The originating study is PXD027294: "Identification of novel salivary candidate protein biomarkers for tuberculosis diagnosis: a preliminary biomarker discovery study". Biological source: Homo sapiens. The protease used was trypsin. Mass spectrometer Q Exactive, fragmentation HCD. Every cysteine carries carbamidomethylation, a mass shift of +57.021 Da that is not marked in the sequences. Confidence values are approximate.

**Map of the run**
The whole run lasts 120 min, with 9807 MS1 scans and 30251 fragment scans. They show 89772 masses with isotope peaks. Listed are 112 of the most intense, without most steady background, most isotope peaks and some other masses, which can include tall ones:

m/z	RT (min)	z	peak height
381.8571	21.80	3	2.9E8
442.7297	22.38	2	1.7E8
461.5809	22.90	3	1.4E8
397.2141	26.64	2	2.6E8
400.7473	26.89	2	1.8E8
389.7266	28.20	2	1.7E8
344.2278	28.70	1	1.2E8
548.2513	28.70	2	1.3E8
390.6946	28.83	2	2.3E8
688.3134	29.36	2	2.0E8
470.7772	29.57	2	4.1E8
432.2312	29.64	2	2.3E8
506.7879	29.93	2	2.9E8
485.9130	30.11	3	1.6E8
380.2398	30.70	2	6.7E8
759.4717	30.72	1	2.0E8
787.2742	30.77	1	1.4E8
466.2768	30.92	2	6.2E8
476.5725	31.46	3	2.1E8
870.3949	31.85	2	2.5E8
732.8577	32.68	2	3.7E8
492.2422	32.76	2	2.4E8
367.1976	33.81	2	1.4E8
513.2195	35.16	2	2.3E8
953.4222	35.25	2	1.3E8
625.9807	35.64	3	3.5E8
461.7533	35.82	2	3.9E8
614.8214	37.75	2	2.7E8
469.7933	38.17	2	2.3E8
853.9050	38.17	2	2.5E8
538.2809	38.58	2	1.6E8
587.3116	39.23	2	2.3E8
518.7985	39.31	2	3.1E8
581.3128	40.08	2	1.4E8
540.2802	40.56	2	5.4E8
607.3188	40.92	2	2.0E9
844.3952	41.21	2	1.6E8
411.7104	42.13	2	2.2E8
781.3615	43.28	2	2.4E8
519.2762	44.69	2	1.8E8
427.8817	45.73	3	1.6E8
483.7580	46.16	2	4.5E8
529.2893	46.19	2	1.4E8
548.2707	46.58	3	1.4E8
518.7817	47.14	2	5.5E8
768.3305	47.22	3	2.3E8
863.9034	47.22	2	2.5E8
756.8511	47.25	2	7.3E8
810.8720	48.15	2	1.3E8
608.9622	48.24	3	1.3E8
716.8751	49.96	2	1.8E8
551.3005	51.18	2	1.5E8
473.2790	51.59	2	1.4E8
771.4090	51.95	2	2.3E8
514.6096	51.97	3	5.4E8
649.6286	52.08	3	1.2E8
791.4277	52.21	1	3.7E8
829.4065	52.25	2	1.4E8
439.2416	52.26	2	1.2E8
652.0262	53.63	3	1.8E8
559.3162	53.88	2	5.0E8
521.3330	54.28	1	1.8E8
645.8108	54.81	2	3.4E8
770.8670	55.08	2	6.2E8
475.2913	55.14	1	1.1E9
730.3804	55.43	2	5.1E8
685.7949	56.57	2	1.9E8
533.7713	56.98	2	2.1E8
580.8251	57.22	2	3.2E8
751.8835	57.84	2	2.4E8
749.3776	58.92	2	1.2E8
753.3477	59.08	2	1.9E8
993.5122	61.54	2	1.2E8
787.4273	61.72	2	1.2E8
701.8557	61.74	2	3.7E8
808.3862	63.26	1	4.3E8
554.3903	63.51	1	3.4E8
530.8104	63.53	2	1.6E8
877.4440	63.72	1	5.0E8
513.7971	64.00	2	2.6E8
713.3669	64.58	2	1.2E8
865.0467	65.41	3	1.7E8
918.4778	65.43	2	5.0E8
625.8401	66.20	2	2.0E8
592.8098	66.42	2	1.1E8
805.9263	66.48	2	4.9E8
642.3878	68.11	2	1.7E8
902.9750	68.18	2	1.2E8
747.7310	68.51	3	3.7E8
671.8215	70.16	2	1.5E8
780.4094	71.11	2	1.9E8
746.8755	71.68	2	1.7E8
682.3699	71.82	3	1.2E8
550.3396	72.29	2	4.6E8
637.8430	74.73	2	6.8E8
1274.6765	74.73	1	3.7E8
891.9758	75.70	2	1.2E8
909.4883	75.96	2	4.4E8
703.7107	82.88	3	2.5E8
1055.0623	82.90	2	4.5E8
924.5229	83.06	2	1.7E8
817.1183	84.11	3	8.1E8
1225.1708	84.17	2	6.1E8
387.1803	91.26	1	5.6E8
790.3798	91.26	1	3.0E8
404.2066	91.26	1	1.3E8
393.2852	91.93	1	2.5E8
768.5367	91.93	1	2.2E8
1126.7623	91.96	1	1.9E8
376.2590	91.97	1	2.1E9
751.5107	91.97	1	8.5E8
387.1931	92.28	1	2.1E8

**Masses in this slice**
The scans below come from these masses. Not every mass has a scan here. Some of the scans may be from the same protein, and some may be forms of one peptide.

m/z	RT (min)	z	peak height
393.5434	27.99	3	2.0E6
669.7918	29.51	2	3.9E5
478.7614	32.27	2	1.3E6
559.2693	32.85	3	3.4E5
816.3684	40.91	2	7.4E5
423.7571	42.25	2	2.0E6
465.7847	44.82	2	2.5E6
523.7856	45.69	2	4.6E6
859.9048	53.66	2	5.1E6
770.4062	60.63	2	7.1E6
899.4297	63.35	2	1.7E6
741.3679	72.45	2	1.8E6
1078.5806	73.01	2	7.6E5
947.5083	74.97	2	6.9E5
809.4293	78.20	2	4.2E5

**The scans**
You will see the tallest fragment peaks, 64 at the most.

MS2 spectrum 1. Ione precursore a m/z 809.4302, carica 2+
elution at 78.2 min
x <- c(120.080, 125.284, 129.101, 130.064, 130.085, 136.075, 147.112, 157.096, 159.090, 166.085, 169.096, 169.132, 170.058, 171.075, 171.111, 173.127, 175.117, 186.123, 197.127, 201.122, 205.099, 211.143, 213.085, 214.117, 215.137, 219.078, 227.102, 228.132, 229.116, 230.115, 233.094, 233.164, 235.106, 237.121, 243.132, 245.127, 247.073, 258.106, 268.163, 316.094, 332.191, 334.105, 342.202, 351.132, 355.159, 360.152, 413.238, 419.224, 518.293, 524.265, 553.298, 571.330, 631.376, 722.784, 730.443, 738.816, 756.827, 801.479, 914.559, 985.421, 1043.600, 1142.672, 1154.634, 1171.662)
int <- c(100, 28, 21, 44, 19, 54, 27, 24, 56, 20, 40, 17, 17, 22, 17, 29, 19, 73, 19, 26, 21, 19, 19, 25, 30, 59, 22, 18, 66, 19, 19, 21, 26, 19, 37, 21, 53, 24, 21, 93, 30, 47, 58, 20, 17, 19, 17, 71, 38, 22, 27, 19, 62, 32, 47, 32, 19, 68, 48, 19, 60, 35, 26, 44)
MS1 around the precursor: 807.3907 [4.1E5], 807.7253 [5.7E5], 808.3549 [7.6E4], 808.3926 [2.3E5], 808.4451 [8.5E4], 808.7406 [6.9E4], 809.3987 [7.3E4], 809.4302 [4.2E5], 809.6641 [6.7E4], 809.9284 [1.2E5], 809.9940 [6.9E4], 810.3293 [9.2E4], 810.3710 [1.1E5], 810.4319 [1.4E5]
Hits: {"DMSIQELAVLVSGQK": "99%"}
From: Periplakin (PPL, O60437)
Identified fragments:
316.09 → b3-H2O
419.22 → y4
801.48 → y8
631.38 → y6
1043.60 → y10
219.08 → a2
247.07 → b2
914.56 → y9
334.11 → b3
730.44 → y7
1171.66 → y11
518.29 → y5
332.19 → y3
147.11 → y1
1154.63 → y11-NH3
129.10 → y1-H2O
130.09 → y1-NH3
413.24 → int ELAV

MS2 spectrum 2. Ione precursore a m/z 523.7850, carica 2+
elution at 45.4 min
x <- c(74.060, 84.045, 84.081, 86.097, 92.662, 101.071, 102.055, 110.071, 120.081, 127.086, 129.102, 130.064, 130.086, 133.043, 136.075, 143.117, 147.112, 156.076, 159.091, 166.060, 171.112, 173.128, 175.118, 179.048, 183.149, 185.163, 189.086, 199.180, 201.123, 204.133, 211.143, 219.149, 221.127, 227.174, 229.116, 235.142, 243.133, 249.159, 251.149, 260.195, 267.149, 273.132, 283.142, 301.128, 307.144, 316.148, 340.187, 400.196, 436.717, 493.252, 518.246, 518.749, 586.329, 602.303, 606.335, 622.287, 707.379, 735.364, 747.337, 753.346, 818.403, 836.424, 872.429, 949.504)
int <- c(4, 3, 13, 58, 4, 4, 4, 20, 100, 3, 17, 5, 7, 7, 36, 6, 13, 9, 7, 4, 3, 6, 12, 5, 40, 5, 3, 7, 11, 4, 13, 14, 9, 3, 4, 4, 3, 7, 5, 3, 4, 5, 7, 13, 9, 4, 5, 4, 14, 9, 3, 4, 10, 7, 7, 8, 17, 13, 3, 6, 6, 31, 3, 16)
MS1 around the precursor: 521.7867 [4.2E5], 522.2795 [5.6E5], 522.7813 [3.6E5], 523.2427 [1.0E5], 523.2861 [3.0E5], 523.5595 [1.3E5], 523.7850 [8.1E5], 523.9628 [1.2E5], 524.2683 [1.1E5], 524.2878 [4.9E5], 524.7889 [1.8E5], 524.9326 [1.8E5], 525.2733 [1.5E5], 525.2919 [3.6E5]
Hits: {"PLETLGNFR": "99%"}
From: F-box only protein 50 (NCCRP1, Q6ZVX7)
Identified fragments:
120.08 → imm F
86.10 → imm L/I
183.15 → a2
836.42 → y7
707.38 → y6
949.50 → y8
211.14 → b2
175.12 → y1
493.25 → y4
606.34 → y5
818.40 → y7-H2O
143.12 → int LG-CO
340.19 → b3
102.06 → imm E
74.06 → imm T
84.05 → imm E-H2O
243.13 → int LE
171.11 → int LG

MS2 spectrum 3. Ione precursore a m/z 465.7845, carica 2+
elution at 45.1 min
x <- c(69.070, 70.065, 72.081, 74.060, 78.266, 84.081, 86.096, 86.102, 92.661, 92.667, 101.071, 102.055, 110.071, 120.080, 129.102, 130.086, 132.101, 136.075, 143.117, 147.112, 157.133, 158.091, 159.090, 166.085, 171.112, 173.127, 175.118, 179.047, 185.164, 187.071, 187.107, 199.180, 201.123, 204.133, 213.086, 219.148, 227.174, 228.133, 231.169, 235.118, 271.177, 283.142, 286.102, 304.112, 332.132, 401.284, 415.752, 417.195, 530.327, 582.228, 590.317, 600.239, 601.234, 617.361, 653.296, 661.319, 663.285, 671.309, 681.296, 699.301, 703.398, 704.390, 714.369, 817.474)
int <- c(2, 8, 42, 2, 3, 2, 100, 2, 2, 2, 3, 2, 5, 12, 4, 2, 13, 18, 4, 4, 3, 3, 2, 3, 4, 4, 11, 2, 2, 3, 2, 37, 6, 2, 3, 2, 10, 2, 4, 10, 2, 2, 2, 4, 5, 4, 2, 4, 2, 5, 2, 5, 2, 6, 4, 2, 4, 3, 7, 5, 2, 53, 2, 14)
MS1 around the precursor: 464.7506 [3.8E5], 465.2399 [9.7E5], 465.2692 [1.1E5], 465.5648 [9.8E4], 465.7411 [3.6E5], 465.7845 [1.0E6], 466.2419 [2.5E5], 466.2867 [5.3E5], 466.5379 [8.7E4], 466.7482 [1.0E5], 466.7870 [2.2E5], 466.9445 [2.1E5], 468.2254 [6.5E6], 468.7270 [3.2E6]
Hits: {"ILSSELLR": "99%"}
From: Desmoglein-3 (DSG3, P32926)
Identified fragments:
86.10 → imm L/I
704.39 → y6
199.18 → a2
817.47 → y7
175.12 → y1
227.17 → b2
201.12 → int LS
617.36 → y5
173.13 → int LS-CO
401.28 → y3
417.20 → int LSSE
304.11 → int SSE
158.09 → y1-NH3
271.18 → y2-NH3
286.10 → int SSE-H2O
102.06 → imm E
530.33 → y4

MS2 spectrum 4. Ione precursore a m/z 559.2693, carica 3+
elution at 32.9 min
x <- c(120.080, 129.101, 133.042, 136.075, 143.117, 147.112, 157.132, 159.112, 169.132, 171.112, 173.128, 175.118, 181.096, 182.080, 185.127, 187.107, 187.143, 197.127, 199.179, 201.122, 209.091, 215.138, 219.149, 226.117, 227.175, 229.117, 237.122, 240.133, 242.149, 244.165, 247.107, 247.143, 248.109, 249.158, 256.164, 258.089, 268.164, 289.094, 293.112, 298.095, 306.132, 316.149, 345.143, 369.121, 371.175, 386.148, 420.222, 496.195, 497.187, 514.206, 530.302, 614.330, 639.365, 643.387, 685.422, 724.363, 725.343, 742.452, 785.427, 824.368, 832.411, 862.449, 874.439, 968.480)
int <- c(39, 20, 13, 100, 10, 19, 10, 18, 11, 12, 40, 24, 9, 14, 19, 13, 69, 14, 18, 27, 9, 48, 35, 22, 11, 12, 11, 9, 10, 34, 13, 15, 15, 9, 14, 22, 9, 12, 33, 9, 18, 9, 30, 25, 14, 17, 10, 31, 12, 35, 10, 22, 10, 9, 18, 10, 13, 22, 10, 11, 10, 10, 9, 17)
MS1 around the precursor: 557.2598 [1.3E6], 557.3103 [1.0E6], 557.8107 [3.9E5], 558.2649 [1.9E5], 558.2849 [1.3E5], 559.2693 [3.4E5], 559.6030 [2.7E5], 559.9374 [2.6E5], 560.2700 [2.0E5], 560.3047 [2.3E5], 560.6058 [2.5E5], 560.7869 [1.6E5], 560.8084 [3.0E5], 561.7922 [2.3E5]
Hits: {"QPCQPPPQEPCIPK": "99%"}
From: Cornifin-B (SPRR1B, P22528) (or a close relative)
Identified fragments:
514.21 → b4
244.17 → y2
496.20 → b4-H2O
369.12 → b3-NH3
614.33 → y5
226.12 → b2
129.10 → y1-H2O
147.11 → y1
386.15 → b3
968.48 → y8
133.04 → imm C(cam)
209.09 → b2-NH3

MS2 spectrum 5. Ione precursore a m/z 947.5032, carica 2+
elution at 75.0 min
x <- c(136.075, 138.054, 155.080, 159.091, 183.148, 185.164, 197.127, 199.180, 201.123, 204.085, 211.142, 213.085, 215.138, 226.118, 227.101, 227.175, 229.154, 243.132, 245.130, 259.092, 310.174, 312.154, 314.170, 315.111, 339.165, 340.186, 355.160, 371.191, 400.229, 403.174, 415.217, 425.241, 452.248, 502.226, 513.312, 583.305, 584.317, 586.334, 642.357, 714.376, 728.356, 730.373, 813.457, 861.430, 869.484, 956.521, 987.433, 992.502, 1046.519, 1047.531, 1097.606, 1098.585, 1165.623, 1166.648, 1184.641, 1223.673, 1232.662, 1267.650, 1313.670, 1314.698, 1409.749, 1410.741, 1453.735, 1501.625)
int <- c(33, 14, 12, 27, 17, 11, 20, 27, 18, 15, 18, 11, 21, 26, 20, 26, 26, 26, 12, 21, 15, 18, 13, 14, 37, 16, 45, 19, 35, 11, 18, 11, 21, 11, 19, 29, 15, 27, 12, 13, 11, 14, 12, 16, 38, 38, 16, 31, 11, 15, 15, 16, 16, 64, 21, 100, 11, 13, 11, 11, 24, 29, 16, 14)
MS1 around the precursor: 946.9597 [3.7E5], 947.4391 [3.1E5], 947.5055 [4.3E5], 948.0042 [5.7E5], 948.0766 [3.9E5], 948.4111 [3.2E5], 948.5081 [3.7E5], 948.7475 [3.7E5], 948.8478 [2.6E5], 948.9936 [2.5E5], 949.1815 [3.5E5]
Hits: {"LLEEWGPLSGGLELPQR": "99%"}
From: F-box only protein 50 (NCCRP1, Q6ZVX7)
Identified fragments:
1223.67 → y12
1166.65 → y11
956.52 → y9
869.48 → y8
400.23 → y3
1410.74 → y13 M+1
159.09 → imm W
199.18 → a2
227.18 → b2
1409.75 → y13
513.31 → y4
340.19 → int ELP
642.36 → y5
728.36 → b6

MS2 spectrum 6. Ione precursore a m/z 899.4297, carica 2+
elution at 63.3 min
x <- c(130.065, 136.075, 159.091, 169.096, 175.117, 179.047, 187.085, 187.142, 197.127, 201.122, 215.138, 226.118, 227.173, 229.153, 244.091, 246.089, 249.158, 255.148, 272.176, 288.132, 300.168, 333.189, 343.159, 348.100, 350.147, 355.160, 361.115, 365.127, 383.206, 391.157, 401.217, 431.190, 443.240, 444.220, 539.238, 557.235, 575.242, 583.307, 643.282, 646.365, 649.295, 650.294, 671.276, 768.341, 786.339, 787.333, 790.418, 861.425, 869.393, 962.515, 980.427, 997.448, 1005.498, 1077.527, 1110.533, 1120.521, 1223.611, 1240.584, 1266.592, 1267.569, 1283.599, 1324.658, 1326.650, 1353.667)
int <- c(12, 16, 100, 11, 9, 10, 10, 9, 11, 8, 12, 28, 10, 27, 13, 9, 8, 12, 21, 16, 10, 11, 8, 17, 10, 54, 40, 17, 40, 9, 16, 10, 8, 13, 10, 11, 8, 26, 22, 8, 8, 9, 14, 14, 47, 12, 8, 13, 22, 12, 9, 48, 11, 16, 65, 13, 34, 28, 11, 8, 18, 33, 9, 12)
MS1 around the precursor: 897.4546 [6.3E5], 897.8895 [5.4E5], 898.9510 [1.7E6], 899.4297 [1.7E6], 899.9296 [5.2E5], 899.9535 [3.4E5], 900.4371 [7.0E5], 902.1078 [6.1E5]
Hits: {"MNDLTIIQTTQGFCR": "90%"}
From: Phosphopentomutase (PGM2, Q96G03)
Identified fragments:
1110.53 → y9
997.45 → y8
361.12 → b3
1223.61 → y10
1324.66 → y11
869.39 → y7
365.13 → int GFC
768.34 → y6
557.24 → b5-H2O
539.24 → y4
246.09 → b2
980.43 → y8-NH3
175.12 → y1
575.24 → b5
343.16 → int NDL

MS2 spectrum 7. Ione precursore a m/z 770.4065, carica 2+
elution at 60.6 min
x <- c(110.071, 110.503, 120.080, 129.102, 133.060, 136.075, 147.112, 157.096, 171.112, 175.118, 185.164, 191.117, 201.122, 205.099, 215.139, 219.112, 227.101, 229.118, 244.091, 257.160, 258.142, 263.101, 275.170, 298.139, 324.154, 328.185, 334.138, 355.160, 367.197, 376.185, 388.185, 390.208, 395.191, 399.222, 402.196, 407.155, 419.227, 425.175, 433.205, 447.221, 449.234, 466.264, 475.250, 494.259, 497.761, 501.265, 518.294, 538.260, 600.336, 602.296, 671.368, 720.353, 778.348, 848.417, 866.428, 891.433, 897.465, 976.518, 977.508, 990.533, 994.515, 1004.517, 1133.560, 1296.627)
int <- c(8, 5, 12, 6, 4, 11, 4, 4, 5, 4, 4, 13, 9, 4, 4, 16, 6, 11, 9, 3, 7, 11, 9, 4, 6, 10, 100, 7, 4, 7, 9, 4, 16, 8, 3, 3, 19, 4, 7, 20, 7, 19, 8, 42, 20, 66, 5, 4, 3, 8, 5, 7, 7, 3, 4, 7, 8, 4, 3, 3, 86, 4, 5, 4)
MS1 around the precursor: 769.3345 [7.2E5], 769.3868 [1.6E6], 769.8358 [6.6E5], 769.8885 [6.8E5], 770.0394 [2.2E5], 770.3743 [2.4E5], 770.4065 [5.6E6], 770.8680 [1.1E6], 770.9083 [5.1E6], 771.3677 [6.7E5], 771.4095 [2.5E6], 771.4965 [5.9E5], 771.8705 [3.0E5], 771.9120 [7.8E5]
Hits: {"AFDLVPPEAVPEQK": "99%"}
From: Phosphopentomutase (PGM2, Q96G03)
Identified fragments:
334.14 → b3
994.52 → y9
501.27 → y4
494.26 → int PPEAV
497.76 → y9^2+
447.22 → b4
419.23 → a4
395.19 → int PPEA
219.11 → b2
191.12 → a2
120.08 → imm F
263.10 → int FD
229.12 → int DL
328.19 → int DLV
275.17 → y2
201.12 → int DL-CO
475.25 → int FDLV
897.47 → y8
355.16 → int PEQ
258.14 → y2-NH3
449.23 → y8^2+
376.19 → int FDL
227.10 → int PE
129.10 → y1-H2O
324.15 → int PPE
171.11 → int AV
671.37 → y6
147.11 → y1
298.14 → int PEA
257.16 → y2-H2O
600.34 → y5
Likely also present: DQYELLCLDNTR (2+), giving y1 175.12, b2 244.09, y3 390.21, b3 407.16, y6 778.35, y7 891.43, y8 1004.52, y9 1133.56, y10 1296.63

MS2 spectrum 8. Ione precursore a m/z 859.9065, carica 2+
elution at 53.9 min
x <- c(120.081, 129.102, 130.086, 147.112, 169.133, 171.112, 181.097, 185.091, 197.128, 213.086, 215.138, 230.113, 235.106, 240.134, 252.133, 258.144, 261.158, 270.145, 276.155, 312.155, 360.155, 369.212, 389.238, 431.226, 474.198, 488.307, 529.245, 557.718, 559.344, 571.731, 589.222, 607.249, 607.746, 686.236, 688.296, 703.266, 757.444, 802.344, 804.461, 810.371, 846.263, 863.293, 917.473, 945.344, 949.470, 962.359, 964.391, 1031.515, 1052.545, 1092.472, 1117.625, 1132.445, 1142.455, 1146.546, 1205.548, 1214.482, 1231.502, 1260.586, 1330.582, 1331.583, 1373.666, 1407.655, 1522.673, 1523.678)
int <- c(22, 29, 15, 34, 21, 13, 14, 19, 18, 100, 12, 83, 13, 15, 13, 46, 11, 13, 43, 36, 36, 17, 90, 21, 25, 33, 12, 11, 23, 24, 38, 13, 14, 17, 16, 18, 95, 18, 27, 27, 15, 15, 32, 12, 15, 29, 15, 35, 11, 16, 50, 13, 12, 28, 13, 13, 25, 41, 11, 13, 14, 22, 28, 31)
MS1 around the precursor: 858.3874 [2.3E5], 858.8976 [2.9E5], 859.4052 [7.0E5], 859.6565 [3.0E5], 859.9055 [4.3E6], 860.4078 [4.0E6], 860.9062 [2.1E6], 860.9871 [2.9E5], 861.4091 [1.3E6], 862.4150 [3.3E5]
Hits: {"VPDFNDNCPTAVLEK": "99%"}
From: Desmoglein-3 (DSG3, P32926)
Identified fragments:
213.09 → int PD
757.44 → y7
389.24 → y3
258.14 → y2-H2O
276.16 → y2
1260.59 → y11
589.22 → int PDFND
360.16 → int PDF
312.16 → b3
1031.52 → y9
147.11 → y1
488.31 → y4
917.47 → y8
1523.68 → y13 M+1
129.10 → y1-H2O
962.36 → b8
1522.67 → y13
1146.55 → y10
810.37 → y14^2+
1231.50 → b11
474.20 → int PDFN
559.34 → y5
120.08 → imm F
1407.66 → y12
169.13 → a2
185.09 → int PD-CO
197.13 → b2
703.27 → int PDFNDN
369.21 → int PTAV
688.30 → b6
130.09 → y1-NH3
171.11 → int AV
1214.48 → b11-NH3
252.13 → int PTA-H2O
270.15 → int PTA
945.34 → b8-NH3
1142.46 → b10-H2O

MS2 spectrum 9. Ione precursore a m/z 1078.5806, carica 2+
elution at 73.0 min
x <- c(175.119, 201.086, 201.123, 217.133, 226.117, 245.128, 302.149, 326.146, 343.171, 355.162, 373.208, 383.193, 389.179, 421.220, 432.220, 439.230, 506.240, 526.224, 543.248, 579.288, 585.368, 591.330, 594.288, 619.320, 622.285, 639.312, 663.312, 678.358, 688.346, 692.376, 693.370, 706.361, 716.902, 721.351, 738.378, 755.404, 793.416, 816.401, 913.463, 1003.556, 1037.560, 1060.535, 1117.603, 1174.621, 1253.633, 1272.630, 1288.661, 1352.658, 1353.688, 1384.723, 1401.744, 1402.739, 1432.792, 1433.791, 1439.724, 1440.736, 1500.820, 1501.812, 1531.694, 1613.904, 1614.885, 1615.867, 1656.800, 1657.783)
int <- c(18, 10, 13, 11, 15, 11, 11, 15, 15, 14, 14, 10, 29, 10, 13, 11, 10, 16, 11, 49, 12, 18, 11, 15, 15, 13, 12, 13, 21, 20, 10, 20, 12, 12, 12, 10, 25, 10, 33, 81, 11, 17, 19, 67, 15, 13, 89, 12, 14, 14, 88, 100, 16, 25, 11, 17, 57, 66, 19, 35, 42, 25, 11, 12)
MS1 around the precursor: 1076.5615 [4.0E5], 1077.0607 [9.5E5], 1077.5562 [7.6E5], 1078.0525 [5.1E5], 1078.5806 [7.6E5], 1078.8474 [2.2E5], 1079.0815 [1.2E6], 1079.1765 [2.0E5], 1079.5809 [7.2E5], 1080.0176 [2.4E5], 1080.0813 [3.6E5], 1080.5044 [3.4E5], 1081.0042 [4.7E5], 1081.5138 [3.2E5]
Hits: {"AENGK[+43.0058]LVINGNPITIFQER": "90%"}
From: Glyceraldehyde-3-phosphate dehydrogenase (GAPDH, P04406)
Identified fragments:
1402.74 → y12 M+1
1288.66 → y11
1401.74 → y12
1003.56 → y8
1174.62 → y10
1501.81 → y13 M+1
1500.82 → y13
579.29 → y4
1613.90 → y14
793.42 → y6
692.38 → y5
1117.60 → y9
175.12 → y1
526.22 → b5-NH3
343.17 → int NGK[+43.0058]
1384.72 → y12-NH3
432.22 → y3
639.31 → b6-NH3
738.38 → b7-NH3
543.25 → b5
755.40 → b7
201.09 → b2

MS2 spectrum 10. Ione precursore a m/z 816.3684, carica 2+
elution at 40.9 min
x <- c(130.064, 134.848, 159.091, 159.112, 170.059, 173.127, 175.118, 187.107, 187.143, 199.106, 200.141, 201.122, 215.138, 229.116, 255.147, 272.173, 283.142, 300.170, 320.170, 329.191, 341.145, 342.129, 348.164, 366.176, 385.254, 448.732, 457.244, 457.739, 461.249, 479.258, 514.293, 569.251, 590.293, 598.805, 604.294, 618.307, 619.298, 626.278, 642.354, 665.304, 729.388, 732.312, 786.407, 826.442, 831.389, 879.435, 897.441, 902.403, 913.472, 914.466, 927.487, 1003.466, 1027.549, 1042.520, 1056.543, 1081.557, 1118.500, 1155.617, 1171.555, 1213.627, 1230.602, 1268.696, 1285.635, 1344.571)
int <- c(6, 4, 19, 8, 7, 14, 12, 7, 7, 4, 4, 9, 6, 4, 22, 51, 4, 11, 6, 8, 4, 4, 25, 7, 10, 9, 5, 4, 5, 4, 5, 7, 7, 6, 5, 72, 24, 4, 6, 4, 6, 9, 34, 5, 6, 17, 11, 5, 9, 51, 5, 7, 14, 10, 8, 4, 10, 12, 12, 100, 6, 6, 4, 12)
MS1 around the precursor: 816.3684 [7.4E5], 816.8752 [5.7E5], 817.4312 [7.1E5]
Hits: {"SVTPEDTAVYYCAR": "90%"}
From: Immunoglobulin heavy variable 6-1 (IGHV6-1, A0A0B4J1U7)
Identified fragments:
1344.57 → y11
175.12 → y1
1118.50 → y9
732.31 → y5
159.11 → a2
1003.47 → y8
569.25 → y4
187.11 → b2
831.39 → y6
902.40 → y7

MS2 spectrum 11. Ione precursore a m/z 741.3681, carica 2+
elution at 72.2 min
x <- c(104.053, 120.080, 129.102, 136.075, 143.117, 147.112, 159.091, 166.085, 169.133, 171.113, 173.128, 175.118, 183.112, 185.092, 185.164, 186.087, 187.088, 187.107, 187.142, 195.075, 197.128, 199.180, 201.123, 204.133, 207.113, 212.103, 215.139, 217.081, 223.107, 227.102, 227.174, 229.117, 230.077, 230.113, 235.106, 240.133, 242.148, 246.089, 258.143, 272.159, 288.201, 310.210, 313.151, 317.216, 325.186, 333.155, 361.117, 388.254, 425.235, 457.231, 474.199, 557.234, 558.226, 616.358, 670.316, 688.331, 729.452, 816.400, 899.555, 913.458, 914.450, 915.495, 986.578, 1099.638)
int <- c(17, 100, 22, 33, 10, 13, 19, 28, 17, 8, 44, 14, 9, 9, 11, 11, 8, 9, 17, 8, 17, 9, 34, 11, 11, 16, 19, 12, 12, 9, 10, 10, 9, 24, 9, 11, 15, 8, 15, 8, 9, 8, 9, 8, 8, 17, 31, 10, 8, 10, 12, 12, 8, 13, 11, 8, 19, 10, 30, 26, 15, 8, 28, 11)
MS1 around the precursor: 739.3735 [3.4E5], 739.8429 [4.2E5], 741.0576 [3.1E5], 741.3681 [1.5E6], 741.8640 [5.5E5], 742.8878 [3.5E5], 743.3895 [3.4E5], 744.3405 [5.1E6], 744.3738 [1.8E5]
Hits: {"MNDLTIIQTTQGF": "99%"}
From: Phosphopentomutase (PGM2, Q96G03)
Identified fragments:
120.08 → imm F
361.12 → b3
166.09 → y1
333.16 → y3-H2O
104.05 → imm M
223.11 → y2
474.20 → b4
557.23 → b5-H2O
670.32 → b6-H2O
688.33 → b6
558.23 → b5-NH3
246.09 → b2

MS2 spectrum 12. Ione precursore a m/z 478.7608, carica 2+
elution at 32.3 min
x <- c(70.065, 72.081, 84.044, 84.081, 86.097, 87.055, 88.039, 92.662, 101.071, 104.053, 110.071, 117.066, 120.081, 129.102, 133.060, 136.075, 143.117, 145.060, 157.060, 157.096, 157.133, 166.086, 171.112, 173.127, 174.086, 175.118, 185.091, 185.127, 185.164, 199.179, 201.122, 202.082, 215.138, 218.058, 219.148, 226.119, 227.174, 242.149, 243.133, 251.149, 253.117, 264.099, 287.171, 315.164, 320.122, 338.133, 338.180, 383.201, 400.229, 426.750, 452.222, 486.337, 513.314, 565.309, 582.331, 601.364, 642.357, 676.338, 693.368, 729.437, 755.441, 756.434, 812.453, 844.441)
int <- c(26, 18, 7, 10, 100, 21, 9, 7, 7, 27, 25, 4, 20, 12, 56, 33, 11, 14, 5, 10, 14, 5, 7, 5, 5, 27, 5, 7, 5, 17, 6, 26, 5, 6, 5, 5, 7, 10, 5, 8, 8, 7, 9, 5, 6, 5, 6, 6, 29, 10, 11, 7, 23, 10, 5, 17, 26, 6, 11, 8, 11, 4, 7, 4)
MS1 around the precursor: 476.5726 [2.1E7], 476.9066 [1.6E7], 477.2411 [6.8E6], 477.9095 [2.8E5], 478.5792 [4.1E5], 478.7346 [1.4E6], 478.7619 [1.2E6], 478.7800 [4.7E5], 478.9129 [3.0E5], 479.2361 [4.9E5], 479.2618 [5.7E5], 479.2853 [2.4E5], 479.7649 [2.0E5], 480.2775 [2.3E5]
Relative to scan 5, the neutral mass is about 937.48 Da lighter. Recurring here: scan 5's y3, y4 and y5.
Hits: {"SGGLELPQR": "99%"}
From: F-box only protein 50 (NCCRP1, Q6ZVX7)
Identified fragments:
86.10 → imm L/I
400.23 → y3
175.12 → y1
642.36 → y5
70.07 → imm P
202.08 → b3
513.31 → y4
145.06 → b2
755.44 → y6
287.17 → a4
812.45 → y7
84.04 → imm E-H2O
101.07 → imm Q
383.20 → y3-NH3
174.09 → a3
315.16 → b4
117.07 → a2

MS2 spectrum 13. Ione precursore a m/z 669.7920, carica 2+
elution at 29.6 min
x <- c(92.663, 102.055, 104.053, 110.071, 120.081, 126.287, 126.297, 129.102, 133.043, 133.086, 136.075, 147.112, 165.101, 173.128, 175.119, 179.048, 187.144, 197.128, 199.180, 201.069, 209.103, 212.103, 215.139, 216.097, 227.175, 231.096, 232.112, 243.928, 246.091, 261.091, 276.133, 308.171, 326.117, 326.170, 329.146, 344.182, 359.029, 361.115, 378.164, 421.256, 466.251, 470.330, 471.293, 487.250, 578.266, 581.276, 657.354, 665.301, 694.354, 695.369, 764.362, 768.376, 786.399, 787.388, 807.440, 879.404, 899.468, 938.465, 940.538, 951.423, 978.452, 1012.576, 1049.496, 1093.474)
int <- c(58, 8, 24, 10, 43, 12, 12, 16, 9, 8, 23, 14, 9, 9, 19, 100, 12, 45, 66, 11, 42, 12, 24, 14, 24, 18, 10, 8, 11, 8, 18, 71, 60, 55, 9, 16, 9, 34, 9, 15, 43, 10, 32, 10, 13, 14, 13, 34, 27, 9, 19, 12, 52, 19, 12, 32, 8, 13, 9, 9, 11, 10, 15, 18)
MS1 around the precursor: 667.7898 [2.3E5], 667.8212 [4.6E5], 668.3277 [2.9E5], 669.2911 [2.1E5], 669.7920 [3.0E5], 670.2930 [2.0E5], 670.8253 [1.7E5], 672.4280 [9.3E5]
Hits: {"MNDVDVSGTMNR": "99%"}
From: Heat shock 70 kDa protein 4 (HSPA4, P34932)
Identified fragments:
665.30 → y6
361.12 → b3
879.40 → y8
104.05 → imm M
764.36 → y7
175.12 → y1
1093.47 → y10
578.27 → y5
246.09 → b2
978.45 → y9

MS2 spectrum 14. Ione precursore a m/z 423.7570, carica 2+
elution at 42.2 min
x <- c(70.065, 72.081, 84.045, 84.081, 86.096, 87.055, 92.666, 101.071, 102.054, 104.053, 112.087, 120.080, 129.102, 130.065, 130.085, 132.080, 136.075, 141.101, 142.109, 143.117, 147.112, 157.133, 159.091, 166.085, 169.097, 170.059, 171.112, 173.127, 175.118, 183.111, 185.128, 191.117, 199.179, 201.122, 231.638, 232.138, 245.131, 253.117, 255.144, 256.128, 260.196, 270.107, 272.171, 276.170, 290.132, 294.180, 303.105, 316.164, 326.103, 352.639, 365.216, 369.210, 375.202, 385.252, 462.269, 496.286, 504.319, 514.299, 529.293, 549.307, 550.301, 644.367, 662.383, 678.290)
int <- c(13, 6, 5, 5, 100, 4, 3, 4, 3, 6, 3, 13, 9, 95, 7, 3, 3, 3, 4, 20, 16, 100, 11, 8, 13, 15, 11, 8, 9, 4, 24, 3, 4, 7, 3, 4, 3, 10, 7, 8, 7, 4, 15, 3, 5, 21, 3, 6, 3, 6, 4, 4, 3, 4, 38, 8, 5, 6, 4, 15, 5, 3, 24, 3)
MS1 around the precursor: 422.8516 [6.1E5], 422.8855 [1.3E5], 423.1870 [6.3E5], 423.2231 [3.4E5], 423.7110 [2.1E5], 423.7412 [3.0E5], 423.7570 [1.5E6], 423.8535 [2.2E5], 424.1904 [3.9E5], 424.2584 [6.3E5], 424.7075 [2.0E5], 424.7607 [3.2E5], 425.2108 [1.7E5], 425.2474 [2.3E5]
Hits: {"AILSPAFK": "99%"}
From: Heat shock 70 kDa protein 4 (HSPA4, P34932) (or a close relative)
Identified fragments:
86.10 → imm L/I
157.13 → a2
462.27 → y4
185.13 → b2
662.38 → y6
294.18 → y2
147.11 → y1
70.07 → imm P
120.08 → imm F
169.10 → int PA
129.10 → y1-H2O
256.13 → int SPA
173.13 → int LS-CO
201.12 → int LS
130.09 → y1-NH3
316.16 → int PAF
84.08 → imm K-NH3
365.22 → y3
369.21 → int LSPA
183.11 → int LS-H2O
141.10 → int PA-CO
276.17 → y2-H2O
644.37 → y6-H2O
231.64 → y4^2+

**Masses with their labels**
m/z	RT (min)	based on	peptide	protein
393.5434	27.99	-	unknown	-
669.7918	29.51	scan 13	MNDVDVSGTMNR	HSPA4
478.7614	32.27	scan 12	SGGLELPQR	NCCRP1
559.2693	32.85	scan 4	QPCQPPPQEPCIPK	SPRR1B (or a close relative)
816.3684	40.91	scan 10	SVTPEDTAVYYCAR	IGHV6-1
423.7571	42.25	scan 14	AILSPAFK	HSPA4 (or a close relative)
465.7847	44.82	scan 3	ILSSELLR	DSG3
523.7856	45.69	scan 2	PLETLGNFR	NCCRP1
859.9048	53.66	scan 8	VPDFNDNCPTAVLEK	DSG3
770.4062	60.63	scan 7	AFDLVPPEAVPEQK	PGM2
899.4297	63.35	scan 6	MNDLTIIQTTQGFCR	PGM2
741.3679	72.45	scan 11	MNDLTIIQTTQGF	PGM2
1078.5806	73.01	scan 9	AENGK[+43.0058]LVINGNPITIFQER	GAPDH
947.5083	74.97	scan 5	LLEEWGPLSGGLELPQR	NCCRP1
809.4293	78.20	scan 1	DMSIQELAVLVSGQK	PPL

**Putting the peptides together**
- Scans 2, 5 and 12: 3 peptides of F-box only protein 50 (NCCRP1, Q6ZVX7). These scans cover residues 73-89 and 129-137 of its 275 residues.
- Scans 3 and 8: 2 peptides of Desmoglein-3 (DSG3, P32926). These scans cover residues 280-287 and 485-499 of its 999 residues.
- Scans 6, 7 and 11: 3 peptides of Phosphopentomutase (PGM2, Q96G03). These scans cover residues 73-87 and 269-282 of its 612 residues.
- Scans 13 and 14: 2 peptides of Heat shock 70 kDa protein 4 (HSPA4, P34932). These scans cover residues 292-303 and 381-388 of its 840 residues. 1 of the peptides could also come from a close relative.